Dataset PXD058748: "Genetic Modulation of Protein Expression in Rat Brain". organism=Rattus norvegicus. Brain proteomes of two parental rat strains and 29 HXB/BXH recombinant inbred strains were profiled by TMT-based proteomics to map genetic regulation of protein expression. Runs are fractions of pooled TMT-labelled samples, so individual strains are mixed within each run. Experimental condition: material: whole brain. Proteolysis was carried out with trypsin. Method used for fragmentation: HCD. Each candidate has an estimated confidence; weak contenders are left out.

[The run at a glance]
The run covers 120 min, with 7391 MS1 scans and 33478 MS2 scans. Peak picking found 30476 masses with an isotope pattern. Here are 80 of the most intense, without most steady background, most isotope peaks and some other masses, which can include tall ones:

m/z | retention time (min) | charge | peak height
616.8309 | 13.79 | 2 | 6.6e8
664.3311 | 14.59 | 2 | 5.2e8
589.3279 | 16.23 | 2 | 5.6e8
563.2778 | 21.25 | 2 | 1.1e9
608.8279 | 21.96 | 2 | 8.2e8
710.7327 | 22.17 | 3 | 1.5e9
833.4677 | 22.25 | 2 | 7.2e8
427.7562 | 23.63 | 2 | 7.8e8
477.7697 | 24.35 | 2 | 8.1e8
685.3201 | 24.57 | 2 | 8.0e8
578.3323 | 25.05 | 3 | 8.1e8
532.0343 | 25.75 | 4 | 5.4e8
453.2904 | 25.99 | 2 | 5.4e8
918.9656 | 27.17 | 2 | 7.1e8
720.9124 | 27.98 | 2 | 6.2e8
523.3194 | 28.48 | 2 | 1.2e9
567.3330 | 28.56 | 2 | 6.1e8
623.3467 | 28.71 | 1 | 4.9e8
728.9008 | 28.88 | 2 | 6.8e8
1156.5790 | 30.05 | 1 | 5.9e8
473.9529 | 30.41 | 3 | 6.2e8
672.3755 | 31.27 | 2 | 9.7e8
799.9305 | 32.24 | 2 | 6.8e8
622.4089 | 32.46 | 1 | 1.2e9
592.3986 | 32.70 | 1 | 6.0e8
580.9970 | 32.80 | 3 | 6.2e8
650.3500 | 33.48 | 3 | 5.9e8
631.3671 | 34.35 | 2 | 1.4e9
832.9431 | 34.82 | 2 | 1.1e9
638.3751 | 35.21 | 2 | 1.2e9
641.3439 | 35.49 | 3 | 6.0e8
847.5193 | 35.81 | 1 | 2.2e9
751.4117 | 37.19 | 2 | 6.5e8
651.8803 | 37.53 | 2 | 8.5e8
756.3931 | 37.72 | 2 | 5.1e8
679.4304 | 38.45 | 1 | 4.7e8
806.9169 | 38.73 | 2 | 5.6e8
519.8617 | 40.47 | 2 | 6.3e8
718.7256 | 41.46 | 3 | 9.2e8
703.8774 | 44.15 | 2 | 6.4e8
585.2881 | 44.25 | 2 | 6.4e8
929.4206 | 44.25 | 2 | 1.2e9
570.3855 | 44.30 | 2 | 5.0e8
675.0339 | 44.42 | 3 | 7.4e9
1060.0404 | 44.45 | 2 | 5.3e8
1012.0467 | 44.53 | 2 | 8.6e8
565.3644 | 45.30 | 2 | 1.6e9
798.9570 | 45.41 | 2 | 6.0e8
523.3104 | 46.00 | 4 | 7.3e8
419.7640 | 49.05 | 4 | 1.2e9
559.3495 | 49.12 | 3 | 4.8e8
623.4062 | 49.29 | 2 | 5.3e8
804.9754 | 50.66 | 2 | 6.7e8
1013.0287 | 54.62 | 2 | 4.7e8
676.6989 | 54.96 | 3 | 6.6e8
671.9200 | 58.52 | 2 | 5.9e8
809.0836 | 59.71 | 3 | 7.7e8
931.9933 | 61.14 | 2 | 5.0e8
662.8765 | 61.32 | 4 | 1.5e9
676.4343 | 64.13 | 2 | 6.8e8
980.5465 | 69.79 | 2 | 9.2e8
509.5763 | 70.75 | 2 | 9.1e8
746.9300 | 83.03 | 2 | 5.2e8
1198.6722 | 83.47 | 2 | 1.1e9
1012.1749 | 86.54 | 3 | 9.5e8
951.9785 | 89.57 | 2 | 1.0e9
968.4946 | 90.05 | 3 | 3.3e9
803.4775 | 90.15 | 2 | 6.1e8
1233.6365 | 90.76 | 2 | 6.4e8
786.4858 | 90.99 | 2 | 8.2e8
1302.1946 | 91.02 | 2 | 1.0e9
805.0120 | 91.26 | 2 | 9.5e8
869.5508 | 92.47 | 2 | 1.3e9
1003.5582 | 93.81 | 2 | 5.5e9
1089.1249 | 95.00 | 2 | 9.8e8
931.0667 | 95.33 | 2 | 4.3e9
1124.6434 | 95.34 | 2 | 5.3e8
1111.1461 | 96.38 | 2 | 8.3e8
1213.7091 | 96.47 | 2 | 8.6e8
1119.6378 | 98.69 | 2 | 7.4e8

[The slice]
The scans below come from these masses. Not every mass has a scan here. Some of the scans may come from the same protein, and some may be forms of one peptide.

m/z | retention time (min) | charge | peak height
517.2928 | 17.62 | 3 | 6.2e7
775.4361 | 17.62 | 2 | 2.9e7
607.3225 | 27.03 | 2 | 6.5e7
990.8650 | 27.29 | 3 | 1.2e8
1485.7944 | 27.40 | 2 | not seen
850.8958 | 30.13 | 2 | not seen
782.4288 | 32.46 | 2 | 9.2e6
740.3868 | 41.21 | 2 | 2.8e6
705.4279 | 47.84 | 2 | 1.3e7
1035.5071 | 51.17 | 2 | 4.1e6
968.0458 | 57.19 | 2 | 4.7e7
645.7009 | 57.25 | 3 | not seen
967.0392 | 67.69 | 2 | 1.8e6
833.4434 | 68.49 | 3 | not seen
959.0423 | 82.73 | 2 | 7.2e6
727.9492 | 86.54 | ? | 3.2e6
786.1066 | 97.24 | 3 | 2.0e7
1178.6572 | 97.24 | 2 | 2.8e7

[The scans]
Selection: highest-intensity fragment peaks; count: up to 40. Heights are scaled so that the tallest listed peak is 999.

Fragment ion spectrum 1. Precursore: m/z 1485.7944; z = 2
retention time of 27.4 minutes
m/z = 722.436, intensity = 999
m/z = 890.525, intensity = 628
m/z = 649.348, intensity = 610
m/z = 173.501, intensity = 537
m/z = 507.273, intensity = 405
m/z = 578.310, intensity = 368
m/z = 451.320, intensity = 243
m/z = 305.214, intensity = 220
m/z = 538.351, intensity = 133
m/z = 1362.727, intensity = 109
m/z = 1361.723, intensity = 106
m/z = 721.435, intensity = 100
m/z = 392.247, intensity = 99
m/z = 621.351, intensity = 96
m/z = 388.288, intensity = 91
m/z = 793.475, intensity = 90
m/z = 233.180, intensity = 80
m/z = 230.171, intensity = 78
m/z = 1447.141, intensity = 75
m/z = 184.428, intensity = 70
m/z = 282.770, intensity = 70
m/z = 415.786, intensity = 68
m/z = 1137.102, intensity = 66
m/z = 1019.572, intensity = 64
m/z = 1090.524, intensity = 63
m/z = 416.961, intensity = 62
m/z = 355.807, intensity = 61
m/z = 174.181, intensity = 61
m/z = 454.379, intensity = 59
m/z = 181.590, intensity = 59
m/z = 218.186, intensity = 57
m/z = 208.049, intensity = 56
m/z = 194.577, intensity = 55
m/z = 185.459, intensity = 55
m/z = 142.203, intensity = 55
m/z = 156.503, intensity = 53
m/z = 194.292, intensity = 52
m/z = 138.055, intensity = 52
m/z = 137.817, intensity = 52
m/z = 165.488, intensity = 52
Peak annotations:
451.320  y1 +K(+304.21)
538.351  y2 +S
722.436  y4 +PS
793.475  y5 +A
890.525  y6 +P
1019.572  y7 +E
1361.723  y11
392.247  b1 +(+304.21)-S
507.273  b2 +D
578.310  b3 +A
649.348  b4 +A
1090.524  b9
621.351  a4
305.214  tag ion
1362.727  y11 iso1
Assignment: (+304.21)-SDAAPAASDSK(+304.21)PSSAEPAPSSK(+304.21) (99%)
Protein: a variant or close relative of Brain acid soluble protein 1 (Basp1, Q05175)

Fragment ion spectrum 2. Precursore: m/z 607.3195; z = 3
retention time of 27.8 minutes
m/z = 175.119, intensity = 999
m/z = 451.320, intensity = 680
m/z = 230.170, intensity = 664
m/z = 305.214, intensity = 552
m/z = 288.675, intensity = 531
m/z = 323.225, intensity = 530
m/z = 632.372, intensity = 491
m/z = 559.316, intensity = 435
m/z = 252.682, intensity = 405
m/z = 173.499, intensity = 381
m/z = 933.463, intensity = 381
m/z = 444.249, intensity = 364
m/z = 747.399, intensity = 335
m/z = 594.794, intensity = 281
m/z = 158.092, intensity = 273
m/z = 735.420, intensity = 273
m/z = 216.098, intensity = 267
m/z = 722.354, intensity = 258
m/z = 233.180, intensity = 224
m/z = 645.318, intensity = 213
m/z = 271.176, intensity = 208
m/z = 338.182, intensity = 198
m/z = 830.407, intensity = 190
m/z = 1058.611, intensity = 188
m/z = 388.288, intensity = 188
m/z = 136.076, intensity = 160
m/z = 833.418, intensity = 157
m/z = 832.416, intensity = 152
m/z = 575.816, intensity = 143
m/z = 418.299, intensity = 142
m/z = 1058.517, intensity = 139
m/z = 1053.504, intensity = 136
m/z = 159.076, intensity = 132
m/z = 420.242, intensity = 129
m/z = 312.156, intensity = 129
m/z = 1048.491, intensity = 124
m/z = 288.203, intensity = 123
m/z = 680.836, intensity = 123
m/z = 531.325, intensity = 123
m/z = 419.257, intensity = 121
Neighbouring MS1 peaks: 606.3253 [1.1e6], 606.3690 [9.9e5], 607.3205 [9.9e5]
Peak annotations:
175.119  y1 +R
288.203  y2 +L
531.325  y5 +ATA
632.372  y6 +T
747.399  y7 +D
933.463  y9 +AD
1048.491  y10 +D
288.675  b2^2 +(+304.21)-RD
444.249  b5^2 +PVD
594.794  b8^2 +ADD
645.318  b9^2 +T
680.836  b10^2 +A
158.092  y1-NH3
271.176  y2-NH3
559.316  b2-NH3
722.354  b11-H2O^2
312.156  int(DPV)
305.214  tag ion
Assignment: (+304.21)-RDPVDADDTATALR (98%)
Protein: Nudix hydrolase 7 (Nudt7, D3ZV74)

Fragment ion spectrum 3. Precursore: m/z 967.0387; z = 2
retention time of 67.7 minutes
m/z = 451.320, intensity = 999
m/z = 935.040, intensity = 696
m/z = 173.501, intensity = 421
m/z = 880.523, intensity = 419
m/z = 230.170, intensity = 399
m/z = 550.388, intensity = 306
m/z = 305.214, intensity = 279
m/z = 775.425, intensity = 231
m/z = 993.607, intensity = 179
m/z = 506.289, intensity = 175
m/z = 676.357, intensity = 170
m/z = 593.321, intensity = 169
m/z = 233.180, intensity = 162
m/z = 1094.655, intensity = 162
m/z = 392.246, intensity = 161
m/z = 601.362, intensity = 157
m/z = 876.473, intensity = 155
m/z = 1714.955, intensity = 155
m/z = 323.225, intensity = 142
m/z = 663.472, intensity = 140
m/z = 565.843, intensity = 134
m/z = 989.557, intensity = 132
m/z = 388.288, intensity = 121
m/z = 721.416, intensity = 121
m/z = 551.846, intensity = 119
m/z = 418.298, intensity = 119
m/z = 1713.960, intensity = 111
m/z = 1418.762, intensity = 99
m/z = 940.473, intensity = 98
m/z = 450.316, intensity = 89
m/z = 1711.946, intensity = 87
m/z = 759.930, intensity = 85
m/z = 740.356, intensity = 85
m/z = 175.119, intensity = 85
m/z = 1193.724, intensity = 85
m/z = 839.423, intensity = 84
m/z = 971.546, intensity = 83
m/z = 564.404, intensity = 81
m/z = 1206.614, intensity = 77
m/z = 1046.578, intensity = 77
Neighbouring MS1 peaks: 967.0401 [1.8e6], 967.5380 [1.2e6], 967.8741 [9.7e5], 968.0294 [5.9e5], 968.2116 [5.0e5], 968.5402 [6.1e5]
Peak annotations:
451.320  y1 +K(+304.21)
550.388  y2 +V
663.472  y3 +L
880.523  y5 +GC(+57.02)
993.607  y6 +L
1094.655  y7 +T
1193.724  y8 +V
392.246  b1 +(+304.21)-S
506.289  b2 +N
593.321  b3 +S
740.356  b4 +M(+15.99)
839.423  b5 +V
940.473  b6 +T
676.357  b4-CH4SO
775.425  b5-CH4SO
876.473  b6-CH4SO
989.557  b7-CH4SO
1046.578  b8-CH4SO
1206.614  b9-CH4SO
1418.762  b11-CH4SO
935.040  p-CH4SO^2
305.214  tag ion
Assignment: (+304.21)-SNSM(+15.99)VTLGC(+57.02)LVK(+304.21) (99%)
Protein: LOC367586 protein (LOC367586, Q5M7V3) (or a close relative)

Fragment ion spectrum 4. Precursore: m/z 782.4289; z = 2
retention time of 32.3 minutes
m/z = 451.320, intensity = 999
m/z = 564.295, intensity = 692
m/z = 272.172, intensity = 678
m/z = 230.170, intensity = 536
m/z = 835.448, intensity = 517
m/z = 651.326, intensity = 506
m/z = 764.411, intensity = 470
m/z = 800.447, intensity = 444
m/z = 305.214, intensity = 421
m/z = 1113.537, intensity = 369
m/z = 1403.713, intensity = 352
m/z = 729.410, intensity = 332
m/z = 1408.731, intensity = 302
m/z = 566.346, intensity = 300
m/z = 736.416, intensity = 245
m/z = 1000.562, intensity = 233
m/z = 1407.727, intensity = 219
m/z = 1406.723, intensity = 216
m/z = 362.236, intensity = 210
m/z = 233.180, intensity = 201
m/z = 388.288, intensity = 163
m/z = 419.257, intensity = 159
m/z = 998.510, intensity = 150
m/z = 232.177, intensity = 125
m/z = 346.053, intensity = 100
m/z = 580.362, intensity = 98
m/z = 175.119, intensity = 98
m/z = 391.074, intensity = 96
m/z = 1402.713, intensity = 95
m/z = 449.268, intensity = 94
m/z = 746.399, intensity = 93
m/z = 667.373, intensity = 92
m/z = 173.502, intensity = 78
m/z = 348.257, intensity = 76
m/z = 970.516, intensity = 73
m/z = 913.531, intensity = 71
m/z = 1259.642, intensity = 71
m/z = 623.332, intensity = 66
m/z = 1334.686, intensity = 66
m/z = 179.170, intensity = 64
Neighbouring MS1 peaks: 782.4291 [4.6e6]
Peak annotations:
451.320  y1 +K(+304.21)
566.346  y2 +D
729.410  y3 +Y
800.447  y4 +A
913.531  y5 +I
1000.562  y6 +S
362.236  b1 +(+304.21)-G
449.268  b2 +S
564.295  b3 +D
651.326  b4 +S
764.411  b5 +I
835.448  b6 +A
998.510  b7 +Y
1113.537  b8 +D
746.399  b5-H2O
623.332  a4
736.416  a5
970.516  a7
305.214  tag ion
Assignment: (+304.21)-GSDSIAYDK(+304.21) (99%)
Protein: Alpha-adducin (Add1, Q63028)

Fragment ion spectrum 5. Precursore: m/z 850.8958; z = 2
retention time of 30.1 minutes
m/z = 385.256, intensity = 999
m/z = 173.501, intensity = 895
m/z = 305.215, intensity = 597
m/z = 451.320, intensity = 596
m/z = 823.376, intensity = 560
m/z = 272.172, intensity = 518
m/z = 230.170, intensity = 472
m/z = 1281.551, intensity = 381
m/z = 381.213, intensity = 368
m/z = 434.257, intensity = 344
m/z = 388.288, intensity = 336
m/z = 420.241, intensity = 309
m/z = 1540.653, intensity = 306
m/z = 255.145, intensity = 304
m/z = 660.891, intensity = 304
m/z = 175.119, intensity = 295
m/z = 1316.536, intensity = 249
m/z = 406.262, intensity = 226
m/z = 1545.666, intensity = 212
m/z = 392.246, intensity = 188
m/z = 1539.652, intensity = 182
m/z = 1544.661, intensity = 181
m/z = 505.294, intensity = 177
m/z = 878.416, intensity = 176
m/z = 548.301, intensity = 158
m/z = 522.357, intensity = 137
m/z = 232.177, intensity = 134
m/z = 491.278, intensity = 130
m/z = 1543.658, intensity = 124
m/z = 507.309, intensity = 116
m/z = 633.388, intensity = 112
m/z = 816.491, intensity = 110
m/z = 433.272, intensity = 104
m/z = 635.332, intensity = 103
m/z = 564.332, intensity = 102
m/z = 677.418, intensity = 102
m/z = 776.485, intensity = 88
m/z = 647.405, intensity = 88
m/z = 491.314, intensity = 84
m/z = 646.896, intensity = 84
Peak annotations:
175.119  y1 +R
272.172  y2 +P
385.256  y3 +I
823.376  y6 +C(+57.02)YD
1281.551  y11
420.241  b1 +(+304.21)-D
491.278  b2 +A
548.301  b3 +G
635.332  b4 +S
878.416  b6 +QD
1316.536  b9 +C(+57.02)YD
255.145  y2-NH3
392.246  a1
305.215  tag ion
Assignment: (+304.21)-DAGSQDC(+57.02)YDIPR (99%)
Protein: GRB2-associated binding protein 1 (Gab1, A0ABK0M2Z7)

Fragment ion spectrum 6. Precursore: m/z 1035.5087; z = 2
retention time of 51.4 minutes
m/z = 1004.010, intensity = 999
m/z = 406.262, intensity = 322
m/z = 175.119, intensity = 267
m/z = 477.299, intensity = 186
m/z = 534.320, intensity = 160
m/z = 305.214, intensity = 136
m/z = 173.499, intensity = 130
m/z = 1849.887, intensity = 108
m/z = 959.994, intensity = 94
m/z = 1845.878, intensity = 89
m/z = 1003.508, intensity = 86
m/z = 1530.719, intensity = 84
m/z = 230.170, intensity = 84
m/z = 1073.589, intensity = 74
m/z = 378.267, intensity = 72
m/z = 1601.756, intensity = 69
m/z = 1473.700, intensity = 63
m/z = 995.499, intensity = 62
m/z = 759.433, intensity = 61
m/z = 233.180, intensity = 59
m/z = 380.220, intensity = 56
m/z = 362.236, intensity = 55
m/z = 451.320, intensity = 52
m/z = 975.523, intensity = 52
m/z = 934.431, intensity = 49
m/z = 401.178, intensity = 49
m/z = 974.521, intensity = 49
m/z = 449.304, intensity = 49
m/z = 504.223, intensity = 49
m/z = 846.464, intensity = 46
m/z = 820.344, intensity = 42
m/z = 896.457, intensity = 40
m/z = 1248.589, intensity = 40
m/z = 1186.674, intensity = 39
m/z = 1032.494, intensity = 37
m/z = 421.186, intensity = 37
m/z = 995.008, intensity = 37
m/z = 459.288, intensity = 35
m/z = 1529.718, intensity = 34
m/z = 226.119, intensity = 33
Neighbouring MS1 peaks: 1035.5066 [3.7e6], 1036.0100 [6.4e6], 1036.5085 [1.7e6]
Peak annotations:
175.119  y1 +R
421.186  y3 +MD
406.262  b1 +(+304.21)-T
477.299  b2 +A
534.320  b3 +G
759.433  b5 +PQ
846.464  b6 +S
974.521  b7 +Q
1073.589  b8 +V
1186.674  b9 +L
504.223  y4-CH4SO
820.344  y7-CH4SO
1032.494  y9-CH4SO
1529.718  y14-CH4SO
459.288  b2-H2O
378.267  a1
449.304  a2
1003.508  p-CH4SO^2
226.119  int(AGP)
305.214  tag ion
975.523  b7 iso1
Assignment: (+304.21)-TAGPQSQVLC(+57.02)GVM(+15.99)MDR (90%) / (+304.21)-TAGPQSQVLC(+57.02)GVMM(+15.99)DR (5%)
Protein: Alpha-adducin (Add1, Q63028)

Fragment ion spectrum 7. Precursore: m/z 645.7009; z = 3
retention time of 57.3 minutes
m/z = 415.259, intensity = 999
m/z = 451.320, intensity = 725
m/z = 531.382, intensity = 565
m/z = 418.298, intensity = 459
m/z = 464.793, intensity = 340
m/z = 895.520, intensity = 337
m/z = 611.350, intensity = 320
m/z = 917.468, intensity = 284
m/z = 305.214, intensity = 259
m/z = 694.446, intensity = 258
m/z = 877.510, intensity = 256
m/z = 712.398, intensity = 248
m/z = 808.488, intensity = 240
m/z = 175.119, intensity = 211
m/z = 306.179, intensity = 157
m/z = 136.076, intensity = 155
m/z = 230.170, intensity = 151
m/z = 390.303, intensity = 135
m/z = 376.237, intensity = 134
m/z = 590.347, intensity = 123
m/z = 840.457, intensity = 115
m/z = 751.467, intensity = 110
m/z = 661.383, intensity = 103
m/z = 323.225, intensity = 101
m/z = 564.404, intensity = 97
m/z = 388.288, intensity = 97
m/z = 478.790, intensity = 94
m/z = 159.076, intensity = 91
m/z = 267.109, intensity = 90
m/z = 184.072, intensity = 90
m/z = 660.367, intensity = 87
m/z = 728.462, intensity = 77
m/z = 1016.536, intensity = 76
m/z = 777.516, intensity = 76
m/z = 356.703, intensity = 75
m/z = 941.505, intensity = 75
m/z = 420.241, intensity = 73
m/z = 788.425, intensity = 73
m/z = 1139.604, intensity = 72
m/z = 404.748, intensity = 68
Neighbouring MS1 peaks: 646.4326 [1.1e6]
Peak annotations:
451.320  y1 +K(+304.21)
611.350  y2 +C(+57.02)
306.179  y2^2
712.398  y3 +T
356.703  y3^2
840.457  y5 +GA
941.505  y6 +T
418.298  b1 +(+304.21)-I
531.382  b2 +I
694.446  b3 +Y
751.467  b4 +G
808.488  b5 +G
895.520  b6 +S
877.510  b6-H2O
390.303  a1
159.076  int(TG)
136.076  imm. Y
305.214  tag ion
Assignment: (+304.21)-IIYGGSVTGATC(+57.02)K(+304.21) (99%)
Protein: Triosephosphate isomerase (Tpi1, P48500)

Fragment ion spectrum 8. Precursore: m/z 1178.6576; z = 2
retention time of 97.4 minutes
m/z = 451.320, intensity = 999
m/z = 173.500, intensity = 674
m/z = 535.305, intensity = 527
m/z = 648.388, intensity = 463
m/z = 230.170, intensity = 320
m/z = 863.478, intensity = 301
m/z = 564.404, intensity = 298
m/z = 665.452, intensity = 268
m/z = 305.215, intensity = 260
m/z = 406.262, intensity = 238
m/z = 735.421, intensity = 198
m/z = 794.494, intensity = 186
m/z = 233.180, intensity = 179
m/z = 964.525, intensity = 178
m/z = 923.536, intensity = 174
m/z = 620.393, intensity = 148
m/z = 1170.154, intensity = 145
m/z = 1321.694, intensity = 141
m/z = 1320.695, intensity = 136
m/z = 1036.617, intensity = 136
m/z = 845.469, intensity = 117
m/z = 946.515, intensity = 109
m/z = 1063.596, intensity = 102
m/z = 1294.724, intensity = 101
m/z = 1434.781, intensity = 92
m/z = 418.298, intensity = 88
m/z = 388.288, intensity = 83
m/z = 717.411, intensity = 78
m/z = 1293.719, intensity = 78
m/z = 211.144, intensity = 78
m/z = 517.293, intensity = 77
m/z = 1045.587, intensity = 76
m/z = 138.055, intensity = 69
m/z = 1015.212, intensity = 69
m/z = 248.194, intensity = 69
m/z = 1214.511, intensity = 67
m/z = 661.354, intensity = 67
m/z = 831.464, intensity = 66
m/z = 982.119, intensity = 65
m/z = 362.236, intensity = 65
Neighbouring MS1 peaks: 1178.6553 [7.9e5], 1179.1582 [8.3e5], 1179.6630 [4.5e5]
Peak annotations:
451.320  y1 +K(+304.21)
564.404  y2 +L
665.452  y3 +T
794.494  y4 +E
923.536  y5 +E
1036.617  y6 +L
1293.719  y8 +QE
406.262  b1 +(+304.21)-T
535.305  b2 +E
648.388  b3 +L
735.421  b4 +S
863.478  b5 +Q
964.525  b6 +T
1063.596  b7 +V
1320.695  b9 +QE
517.293  b2-H2O
717.411  b4-H2O
845.469  b5-H2O
946.515  b6-H2O
1045.587  b7-H2O
620.393  a3
1170.154  p-NH3^2
305.215  tag ion
1294.724  y8 iso1
1321.694  b9 iso1
Assignment: (+304.21)-TELSQTVQELEETLK(+304.21) (99%)
Protein: Homer protein homolog 1 (Homer1, Q9Z214)

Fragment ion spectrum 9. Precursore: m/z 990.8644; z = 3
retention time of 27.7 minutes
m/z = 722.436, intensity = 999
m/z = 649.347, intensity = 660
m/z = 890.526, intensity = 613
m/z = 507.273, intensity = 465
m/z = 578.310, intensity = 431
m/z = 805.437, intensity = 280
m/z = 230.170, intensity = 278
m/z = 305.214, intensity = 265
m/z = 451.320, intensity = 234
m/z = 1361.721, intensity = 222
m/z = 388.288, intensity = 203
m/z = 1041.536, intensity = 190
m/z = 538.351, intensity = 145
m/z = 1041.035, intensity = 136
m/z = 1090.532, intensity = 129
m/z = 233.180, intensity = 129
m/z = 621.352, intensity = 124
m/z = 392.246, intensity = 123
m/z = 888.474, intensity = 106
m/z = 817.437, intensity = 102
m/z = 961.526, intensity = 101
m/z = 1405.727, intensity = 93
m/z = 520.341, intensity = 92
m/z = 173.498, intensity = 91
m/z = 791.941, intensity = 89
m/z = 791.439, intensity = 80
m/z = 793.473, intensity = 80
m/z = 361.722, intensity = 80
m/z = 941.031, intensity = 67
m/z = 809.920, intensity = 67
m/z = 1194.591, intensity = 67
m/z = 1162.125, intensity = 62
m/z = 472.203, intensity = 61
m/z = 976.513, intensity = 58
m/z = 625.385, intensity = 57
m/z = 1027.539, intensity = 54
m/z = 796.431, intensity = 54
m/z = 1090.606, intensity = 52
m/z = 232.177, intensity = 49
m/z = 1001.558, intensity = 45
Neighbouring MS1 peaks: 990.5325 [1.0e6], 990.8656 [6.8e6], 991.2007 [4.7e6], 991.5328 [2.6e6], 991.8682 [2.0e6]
Same neutral mass as scan 1, in a different charge state and at about the same time. Shared peaks include that scan's b4, b9, y1, y2, y4, y5, y6 and y11.
Peak annotations:
451.320  y1 +K(+304.21)
538.351  y2 +S
625.385  y3 +S
722.436  y4 +P
361.722  y4^2
793.473  y5 +A
890.526  y6 +P
1090.606  y8 +AE
1361.721  y11 +PSS
941.031  y13^2 +SK(+304.21)
392.246  b1 +(+304.21)-S
507.273  b2 +D
578.310  b3 +A
649.347  b4 +A
817.437  b6 +PA
888.474  b7 +A
1090.532  b9 +SD
805.437  b11^2 +SK(+304.21)
976.513  b15^2
1041.035  b16^2 +E
520.341  y2-H2O
1001.558  y7-H2O
796.431  b11-H2O^2
621.352  a4
472.203  int(PSSAE)
305.214  tag ion
1041.536  b16^2 iso1
Assignment: (+304.21)-SDAAPAASDSK(+304.21)PSSAEPAPSSK(+304.21) (99%)
Protein: a variant or close relative of Brain acid soluble protein 1 (Basp1, Q05175)

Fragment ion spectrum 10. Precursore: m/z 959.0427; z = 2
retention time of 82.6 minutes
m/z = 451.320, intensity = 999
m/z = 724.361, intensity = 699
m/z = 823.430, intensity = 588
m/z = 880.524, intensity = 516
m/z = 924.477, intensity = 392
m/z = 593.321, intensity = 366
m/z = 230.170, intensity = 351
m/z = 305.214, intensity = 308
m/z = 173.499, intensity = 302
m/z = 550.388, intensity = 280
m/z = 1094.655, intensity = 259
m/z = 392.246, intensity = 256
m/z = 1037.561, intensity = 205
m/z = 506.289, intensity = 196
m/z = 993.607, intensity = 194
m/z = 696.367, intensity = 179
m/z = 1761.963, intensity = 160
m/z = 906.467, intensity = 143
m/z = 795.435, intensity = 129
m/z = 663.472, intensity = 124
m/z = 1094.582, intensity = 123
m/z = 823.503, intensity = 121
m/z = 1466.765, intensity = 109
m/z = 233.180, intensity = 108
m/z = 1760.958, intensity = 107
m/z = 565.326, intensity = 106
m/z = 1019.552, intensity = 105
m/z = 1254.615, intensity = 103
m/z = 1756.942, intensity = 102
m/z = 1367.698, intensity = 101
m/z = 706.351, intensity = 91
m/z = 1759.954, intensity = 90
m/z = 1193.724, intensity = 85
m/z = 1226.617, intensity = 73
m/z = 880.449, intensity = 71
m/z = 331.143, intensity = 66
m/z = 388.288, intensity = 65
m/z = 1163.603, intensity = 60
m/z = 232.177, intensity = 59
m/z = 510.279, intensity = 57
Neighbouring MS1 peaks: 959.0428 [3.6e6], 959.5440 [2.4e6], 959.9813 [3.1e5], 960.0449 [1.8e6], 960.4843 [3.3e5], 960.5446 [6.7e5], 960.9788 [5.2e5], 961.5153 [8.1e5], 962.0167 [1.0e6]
Against scan 3, the neutral mass is about 15.99 Da lighter. The peaks in common include scan 3's b3, y1, y2, y3, y5, y6, y7 and y8. Shifted by that mass: scan 3's b4 to 724.361, b5 to 823.430, b6 to 924.477.
Peak annotations:
451.320  y1 +K(+304.21)
550.388  y2 +V
663.472  y3 +L
823.503  y4 +C(+57.02)
880.524  y5 +G
993.607  y6 +L
1094.655  y7 +T
1193.724  y8 +V
392.246  b1 +(+304.21)-S
506.289  b2 +N
593.321  b3 +S
724.361  b4 +M
823.430  b5 +V
924.477  b6 +T
1037.561  b7 +L
1094.582  b8 +G
1254.615  b9 +C(+57.02)
1367.698  b10 +L
1466.765  b11 +V
706.351  b4-H2O
906.467  b6-H2O
1019.552  b7-H2O
565.326  a3
696.367  a4
795.435  a5
1226.617  a9
331.143  int(LGC(+57.02))
305.214  tag ion
Assignment: (+304.21)-SNSMVTLGC(+57.02)LVK(+304.21) (99%)
Protein: LOC367586 protein (LOC367586, Q5M7V3) (or a close relative)

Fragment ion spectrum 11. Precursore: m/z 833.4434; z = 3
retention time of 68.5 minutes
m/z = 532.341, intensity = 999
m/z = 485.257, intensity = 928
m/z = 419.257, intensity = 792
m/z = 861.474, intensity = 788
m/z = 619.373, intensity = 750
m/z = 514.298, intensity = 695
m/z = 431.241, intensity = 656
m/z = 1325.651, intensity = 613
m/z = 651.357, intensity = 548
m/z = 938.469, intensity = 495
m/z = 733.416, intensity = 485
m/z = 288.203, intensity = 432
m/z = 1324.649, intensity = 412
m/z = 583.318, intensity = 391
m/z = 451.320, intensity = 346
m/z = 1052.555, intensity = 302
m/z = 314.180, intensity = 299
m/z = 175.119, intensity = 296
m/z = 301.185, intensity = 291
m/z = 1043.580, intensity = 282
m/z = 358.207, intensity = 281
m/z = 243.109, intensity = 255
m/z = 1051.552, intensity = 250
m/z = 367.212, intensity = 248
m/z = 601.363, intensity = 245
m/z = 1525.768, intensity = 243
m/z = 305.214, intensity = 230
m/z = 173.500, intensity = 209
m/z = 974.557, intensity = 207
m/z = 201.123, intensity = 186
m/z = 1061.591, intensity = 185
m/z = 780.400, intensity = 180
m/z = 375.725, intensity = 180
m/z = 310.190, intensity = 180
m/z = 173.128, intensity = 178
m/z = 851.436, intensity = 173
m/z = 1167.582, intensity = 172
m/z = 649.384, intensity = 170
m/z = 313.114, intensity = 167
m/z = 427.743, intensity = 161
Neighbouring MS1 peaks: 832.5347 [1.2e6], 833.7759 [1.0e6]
Peak annotations:
175.119  y1 +R
288.203  y2 +L
514.298  y4 +PE
651.357  y5 +H
780.400  y6 +E
851.436  y7 +A
938.469  y8 +S
1051.552  y9 +I
1324.649  y12 +GTD
419.257  b1 +(+304.21)-N
532.341  b2 +I
619.373  b3 +S
733.416  b4 +N
861.474  b5 +Q
974.557  b6 +L
1061.591  b7 +S
601.363  b3-H2O
1043.580  b7-H2O
173.128  int(IS-CO)
201.123  int(IS)
243.109  int(NQ)
305.214  tag ion
1052.555  y9 iso1
1325.651  y12 iso1
Assignment: (+304.21)-NISNQLSIGTDISAEHPELR (99%)
Protein: Secernin-2 (Scrn2, Q6AYR8)

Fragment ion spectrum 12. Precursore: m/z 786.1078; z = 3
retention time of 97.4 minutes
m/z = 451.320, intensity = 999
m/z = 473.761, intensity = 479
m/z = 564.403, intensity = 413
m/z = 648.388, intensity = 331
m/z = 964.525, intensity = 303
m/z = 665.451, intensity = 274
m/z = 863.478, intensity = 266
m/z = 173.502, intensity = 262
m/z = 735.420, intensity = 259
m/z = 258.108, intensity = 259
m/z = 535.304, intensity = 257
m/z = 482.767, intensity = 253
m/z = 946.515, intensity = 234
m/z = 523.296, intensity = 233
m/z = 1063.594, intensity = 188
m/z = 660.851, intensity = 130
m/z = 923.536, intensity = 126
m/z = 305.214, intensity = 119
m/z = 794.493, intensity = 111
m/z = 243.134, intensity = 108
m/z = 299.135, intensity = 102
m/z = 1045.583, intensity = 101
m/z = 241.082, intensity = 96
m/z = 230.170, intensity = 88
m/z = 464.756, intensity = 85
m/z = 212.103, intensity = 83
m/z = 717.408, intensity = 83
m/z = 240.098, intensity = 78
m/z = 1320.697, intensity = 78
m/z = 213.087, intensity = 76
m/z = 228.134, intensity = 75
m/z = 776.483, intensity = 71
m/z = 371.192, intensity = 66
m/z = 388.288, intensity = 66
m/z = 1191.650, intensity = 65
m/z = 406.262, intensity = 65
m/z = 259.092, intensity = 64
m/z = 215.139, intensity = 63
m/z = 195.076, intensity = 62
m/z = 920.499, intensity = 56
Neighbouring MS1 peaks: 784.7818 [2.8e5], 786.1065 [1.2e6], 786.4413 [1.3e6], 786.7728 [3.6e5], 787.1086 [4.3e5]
The same neutral mass as scan 8, in a different charge state and at about the same time. Shared peaks include that scan's b6, b7, b9, y1, y2, y3, y4 and y5.
Peak annotations:
451.320  y1 +K(+304.21)
564.403  y2 +L
665.451  y3 +T
794.493  y4 +E
923.536  y5 +E
406.262  b1 +(+304.21)-T
535.304  b2 +E
648.388  b3 +L
735.420  b4 +S
863.478  b5 +Q
964.525  b6 +T
1063.594  b7 +V
1191.650  b8 +Q
1320.697  b9 +E
776.483  y4-H2O
717.408  b4-H2O
946.515  b6-H2O
1045.583  b7-H2O
215.139  int(TL)
228.134  int(VQ)
240.098  int(QE-H2O)
241.082  int(EE-H2O)
243.134  int(EL)
258.108  int(QE)
259.092  int(EE)
371.192  int(QEL)
305.214  tag ion
Assignment: (+304.21)-TELSQTVQELEETLK(+304.21) (99%)
Protein: Homer protein homolog 1 (Homer1, Q9Z214)

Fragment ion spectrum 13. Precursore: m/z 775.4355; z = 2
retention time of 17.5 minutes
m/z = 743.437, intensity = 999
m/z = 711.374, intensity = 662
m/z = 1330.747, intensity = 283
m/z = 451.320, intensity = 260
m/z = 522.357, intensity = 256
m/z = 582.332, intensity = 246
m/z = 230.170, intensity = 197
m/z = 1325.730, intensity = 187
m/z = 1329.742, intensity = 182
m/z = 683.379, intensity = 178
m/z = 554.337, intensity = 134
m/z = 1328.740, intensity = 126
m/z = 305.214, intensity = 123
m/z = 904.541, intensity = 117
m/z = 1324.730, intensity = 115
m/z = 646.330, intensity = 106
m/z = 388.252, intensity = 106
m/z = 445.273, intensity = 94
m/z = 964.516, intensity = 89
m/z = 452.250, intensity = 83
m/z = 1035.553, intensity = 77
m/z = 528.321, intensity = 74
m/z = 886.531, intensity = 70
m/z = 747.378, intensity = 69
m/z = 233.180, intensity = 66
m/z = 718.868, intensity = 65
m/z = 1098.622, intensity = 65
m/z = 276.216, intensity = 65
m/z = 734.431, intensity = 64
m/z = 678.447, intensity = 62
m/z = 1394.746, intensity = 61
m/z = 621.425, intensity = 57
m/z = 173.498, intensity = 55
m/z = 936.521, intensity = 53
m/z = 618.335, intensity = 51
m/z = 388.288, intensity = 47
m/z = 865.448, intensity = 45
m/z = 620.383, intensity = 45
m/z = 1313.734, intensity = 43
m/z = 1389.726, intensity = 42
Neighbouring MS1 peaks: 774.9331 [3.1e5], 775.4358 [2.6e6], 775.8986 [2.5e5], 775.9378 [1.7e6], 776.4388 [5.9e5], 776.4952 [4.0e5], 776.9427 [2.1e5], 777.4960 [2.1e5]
Peak annotations:
451.320  y1 +K(+304.21)
522.357  y2 +A
621.425  y3 +V
678.447  y4 +G
388.252  y5^2 +P
904.541  y6 +E
1098.622  y8 +GH
452.250  b1 +(+304.21)-M(+15.99)
646.330  b3 +GH
886.531  y6-H2O
445.273  b2-CH4SO
582.332  b3-CH4SO
711.374  b4-CH4SO
865.448  b6-CH4SO
964.516  b7-CH4SO
1035.553  b8-CH4SO
618.335  a3
743.437  p-CH4SO^2
305.214  tag ion
Assignment: (+304.21)-M(+15.99)GHEPGVAK(+304.21) (99%)
Protein: Claudin-11 (Cldn11, Q99P82)

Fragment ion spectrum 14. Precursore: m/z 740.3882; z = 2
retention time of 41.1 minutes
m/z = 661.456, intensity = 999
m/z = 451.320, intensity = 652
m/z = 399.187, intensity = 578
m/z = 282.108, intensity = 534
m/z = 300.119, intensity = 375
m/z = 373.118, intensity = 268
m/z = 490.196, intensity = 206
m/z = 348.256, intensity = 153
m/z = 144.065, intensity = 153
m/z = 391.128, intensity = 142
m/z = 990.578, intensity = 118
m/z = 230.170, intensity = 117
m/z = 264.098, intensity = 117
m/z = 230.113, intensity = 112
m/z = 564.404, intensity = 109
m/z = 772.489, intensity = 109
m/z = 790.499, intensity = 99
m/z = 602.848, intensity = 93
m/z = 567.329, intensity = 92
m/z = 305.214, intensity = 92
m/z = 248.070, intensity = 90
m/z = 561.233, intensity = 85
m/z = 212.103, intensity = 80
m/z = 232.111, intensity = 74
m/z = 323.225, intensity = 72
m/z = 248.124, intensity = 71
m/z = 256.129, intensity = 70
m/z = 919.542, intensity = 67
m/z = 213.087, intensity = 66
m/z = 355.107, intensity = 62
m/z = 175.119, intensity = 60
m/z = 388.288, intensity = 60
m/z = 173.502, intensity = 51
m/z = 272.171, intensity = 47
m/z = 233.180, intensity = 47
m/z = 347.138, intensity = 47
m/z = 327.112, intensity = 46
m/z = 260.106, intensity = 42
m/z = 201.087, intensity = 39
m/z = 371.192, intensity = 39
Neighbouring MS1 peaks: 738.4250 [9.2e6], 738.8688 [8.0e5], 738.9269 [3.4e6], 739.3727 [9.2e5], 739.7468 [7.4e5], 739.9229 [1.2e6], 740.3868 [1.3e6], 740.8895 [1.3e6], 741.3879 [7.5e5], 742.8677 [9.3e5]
Peak annotations:
451.320  y1 +K(+304.21)
564.404  y2 +I
661.456  y3 +P
790.499  y4 +E
919.542  y5 +E
990.578  y6 +A
144.065  b1 +(+42.01)-T
391.128  b3 +SC(+57.02)
490.196  b4 +V
561.233  b5 +A
772.489  y4-H2O
213.087  b2-H2O
373.118  b3-H2O
201.087  int(AE)
232.111  int(C(+57.02)V-CO)
248.070  int(SC(+57.02))
260.106  int(C(+57.02)V)
347.138  int(SC(+57.02)V)
305.214  tag ion
Assignment: (+42.01)-TSC(+57.02)VAEEPIK(+304.21) (99%)
Protein: Aspartoacylase (Aspa, Q9R1T5)

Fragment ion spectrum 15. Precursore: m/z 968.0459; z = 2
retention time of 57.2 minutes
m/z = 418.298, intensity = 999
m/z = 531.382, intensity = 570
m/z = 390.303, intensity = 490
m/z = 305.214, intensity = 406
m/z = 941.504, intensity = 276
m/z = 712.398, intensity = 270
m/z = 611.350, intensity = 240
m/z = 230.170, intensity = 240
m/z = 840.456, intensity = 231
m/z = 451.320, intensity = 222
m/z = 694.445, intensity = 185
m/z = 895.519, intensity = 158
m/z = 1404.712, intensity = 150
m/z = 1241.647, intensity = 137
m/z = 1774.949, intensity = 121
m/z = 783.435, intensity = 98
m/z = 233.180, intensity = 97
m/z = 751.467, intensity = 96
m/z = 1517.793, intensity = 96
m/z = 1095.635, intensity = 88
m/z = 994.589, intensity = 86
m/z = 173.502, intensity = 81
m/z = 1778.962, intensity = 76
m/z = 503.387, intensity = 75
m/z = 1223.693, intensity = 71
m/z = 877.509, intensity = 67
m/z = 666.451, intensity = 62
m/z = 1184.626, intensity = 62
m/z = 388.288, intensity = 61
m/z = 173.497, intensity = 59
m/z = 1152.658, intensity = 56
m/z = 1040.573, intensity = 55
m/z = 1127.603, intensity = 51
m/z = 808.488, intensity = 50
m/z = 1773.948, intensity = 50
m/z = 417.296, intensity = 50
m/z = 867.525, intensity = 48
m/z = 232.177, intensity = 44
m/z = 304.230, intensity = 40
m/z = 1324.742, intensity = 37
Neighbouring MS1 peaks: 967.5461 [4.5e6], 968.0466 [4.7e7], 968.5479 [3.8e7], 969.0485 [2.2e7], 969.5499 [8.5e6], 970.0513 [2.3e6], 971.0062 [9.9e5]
The same neutral mass as scan 7, in a different charge state and at about the same time. The peaks in common include that scan's b4, b5, b6, y1, y2, y3, y5 and y6.
Peak annotations:
451.320  y1 +K(+304.21)
611.350  y2 +C(+57.02)
712.398  y3 +T
783.435  y4 +A
840.456  y5 +G
941.504  y6 +T
1040.573  y7 +V
1127.603  y8 +S
1184.626  y9 +G
1241.647  y10 +G
1404.712  y11 +Y
1517.793  y12 +I
418.298  b1 +(+304.21)-I
531.382  b2 +I
694.445  b3 +Y
751.467  b4 +G
808.488  b5 +G
895.519  b6 +S
994.589  b7 +V
1095.635  b8 +T
1152.658  b9 +G
1223.693  b10 +A
1324.742  b11 +T
877.509  b6-H2O
390.303  a1
503.387  a2
666.451  a3
867.525  a6
305.214  tag ion
Assignment: (+304.21)-IIYGGSVTGATC(+57.02)K(+304.21) (99%)
Protein: Triosephosphate isomerase (Tpi1, P48500)

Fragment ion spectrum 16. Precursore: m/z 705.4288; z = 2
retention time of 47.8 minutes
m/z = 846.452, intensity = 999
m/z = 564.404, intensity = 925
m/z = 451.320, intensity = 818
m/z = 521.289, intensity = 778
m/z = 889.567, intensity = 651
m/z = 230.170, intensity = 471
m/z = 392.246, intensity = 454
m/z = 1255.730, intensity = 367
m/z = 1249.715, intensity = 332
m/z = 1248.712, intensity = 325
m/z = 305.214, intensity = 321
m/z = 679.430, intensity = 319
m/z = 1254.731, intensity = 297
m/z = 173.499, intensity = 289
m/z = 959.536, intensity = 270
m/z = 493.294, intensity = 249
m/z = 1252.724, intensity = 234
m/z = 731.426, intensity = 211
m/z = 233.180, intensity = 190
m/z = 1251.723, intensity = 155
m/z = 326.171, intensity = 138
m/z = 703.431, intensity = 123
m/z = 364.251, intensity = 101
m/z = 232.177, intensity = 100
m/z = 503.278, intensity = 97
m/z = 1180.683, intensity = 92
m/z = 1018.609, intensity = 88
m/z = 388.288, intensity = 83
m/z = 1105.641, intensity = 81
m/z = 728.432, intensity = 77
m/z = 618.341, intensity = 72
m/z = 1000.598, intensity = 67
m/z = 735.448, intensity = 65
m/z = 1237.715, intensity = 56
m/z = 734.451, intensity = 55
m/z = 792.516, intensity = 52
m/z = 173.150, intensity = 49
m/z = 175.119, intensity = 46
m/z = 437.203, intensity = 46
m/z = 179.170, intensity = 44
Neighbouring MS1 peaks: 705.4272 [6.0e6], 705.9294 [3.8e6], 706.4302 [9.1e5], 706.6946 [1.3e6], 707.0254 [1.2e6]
Peak annotations:
451.320  y1 +K(+304.21)
564.404  y2 +I
679.430  y3 +D
792.516  y4 +L
889.567  y5 +P
1018.609  y6 +E
392.246  b1 +(+304.21)-S
521.289  b2 +E
618.341  b3 +P
731.426  b4 +L
846.452  b5 +D
959.536  b6 +I
1000.598  y6-H2O
503.278  b2-H2O
364.251  a1
493.294  a2
703.431  a4
326.171  int(PLD)
305.214  tag ion
Assignment: (+304.21)-SEPLDIK(+304.21) (99%)
Protein: Corticosteroid-binding globulin (Serpina6, P31211)

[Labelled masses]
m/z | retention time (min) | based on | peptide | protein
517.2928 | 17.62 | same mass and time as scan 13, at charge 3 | (+304.21)-M(+15.99)GHEPGVAK(+304.21) | Cldn11
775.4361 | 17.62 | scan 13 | (+304.21)-M(+15.99)GHEPGVAK(+304.21) | Cldn11
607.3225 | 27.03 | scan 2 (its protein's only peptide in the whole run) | (+304.21)-RDPVDADDTATALR | Nudt7 (rests on one peptide)
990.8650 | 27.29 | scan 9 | (+304.21)-SDAAPAASDSK(+304.21)PSSAEPAPSSK(+304.21) | a variant or close relative of Basp1
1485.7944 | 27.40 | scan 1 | (+304.21)-SDAAPAASDSK(+304.21)PSSAEPAPSSK(+304.21) | a variant or close relative of Basp1
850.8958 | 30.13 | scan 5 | (+304.21)-DAGSQDC(+57.02)YDIPR | Gab1
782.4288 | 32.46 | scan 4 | (+304.21)-GSDSIAYDK(+304.21) | Add1
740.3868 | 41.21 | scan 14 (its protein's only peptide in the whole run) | (+42.01)-TSC(+57.02)VAEEPIK(+304.21) | Aspa (rests on one peptide)
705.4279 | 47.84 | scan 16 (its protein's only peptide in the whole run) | (+304.21)-SEPLDIK(+304.21) | Serpina6 (rests on one peptide)
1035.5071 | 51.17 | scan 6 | (+304.21)-TAGPQSQVLC(+57.02)GVM(+15.99)MDR (site uncertain) | Add1
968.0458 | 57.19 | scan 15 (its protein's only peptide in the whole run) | (+304.21)-IIYGGSVTGATC(+57.02)K(+304.21) | Tpi1 (rests on one peptide)
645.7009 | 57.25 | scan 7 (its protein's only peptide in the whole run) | (+304.21)-IIYGGSVTGATC(+57.02)K(+304.21) | Tpi1 (rests on one peptide)
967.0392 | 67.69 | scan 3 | (+304.21)-SNSM(+15.99)VTLGC(+57.02)LVK(+304.21) | LOC367586 protein (Q5M7V3) (or a close relative)
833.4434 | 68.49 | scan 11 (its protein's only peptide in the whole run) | (+304.21)-NISNQLSIGTDISAEHPELR | Scrn2 (rests on one peptide)
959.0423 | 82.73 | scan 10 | (+304.21)-SNSMVTLGC(+57.02)LVK(+304.21) | LOC367586 protein (Q5M7V3) (or a close relative)
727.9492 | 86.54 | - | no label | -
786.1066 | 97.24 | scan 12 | (+304.21)-TELSQTVQELEETLK(+304.21) | Homer1
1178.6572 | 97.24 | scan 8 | (+304.21)-TELSQTVQELEETLK(+304.21) | Homer1

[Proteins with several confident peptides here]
- Scans 4 and 6: 2 peptides of Alpha-adducin (Add1, Q63028). These scans cover residues 132-140 and 516-531 of its 735 residues.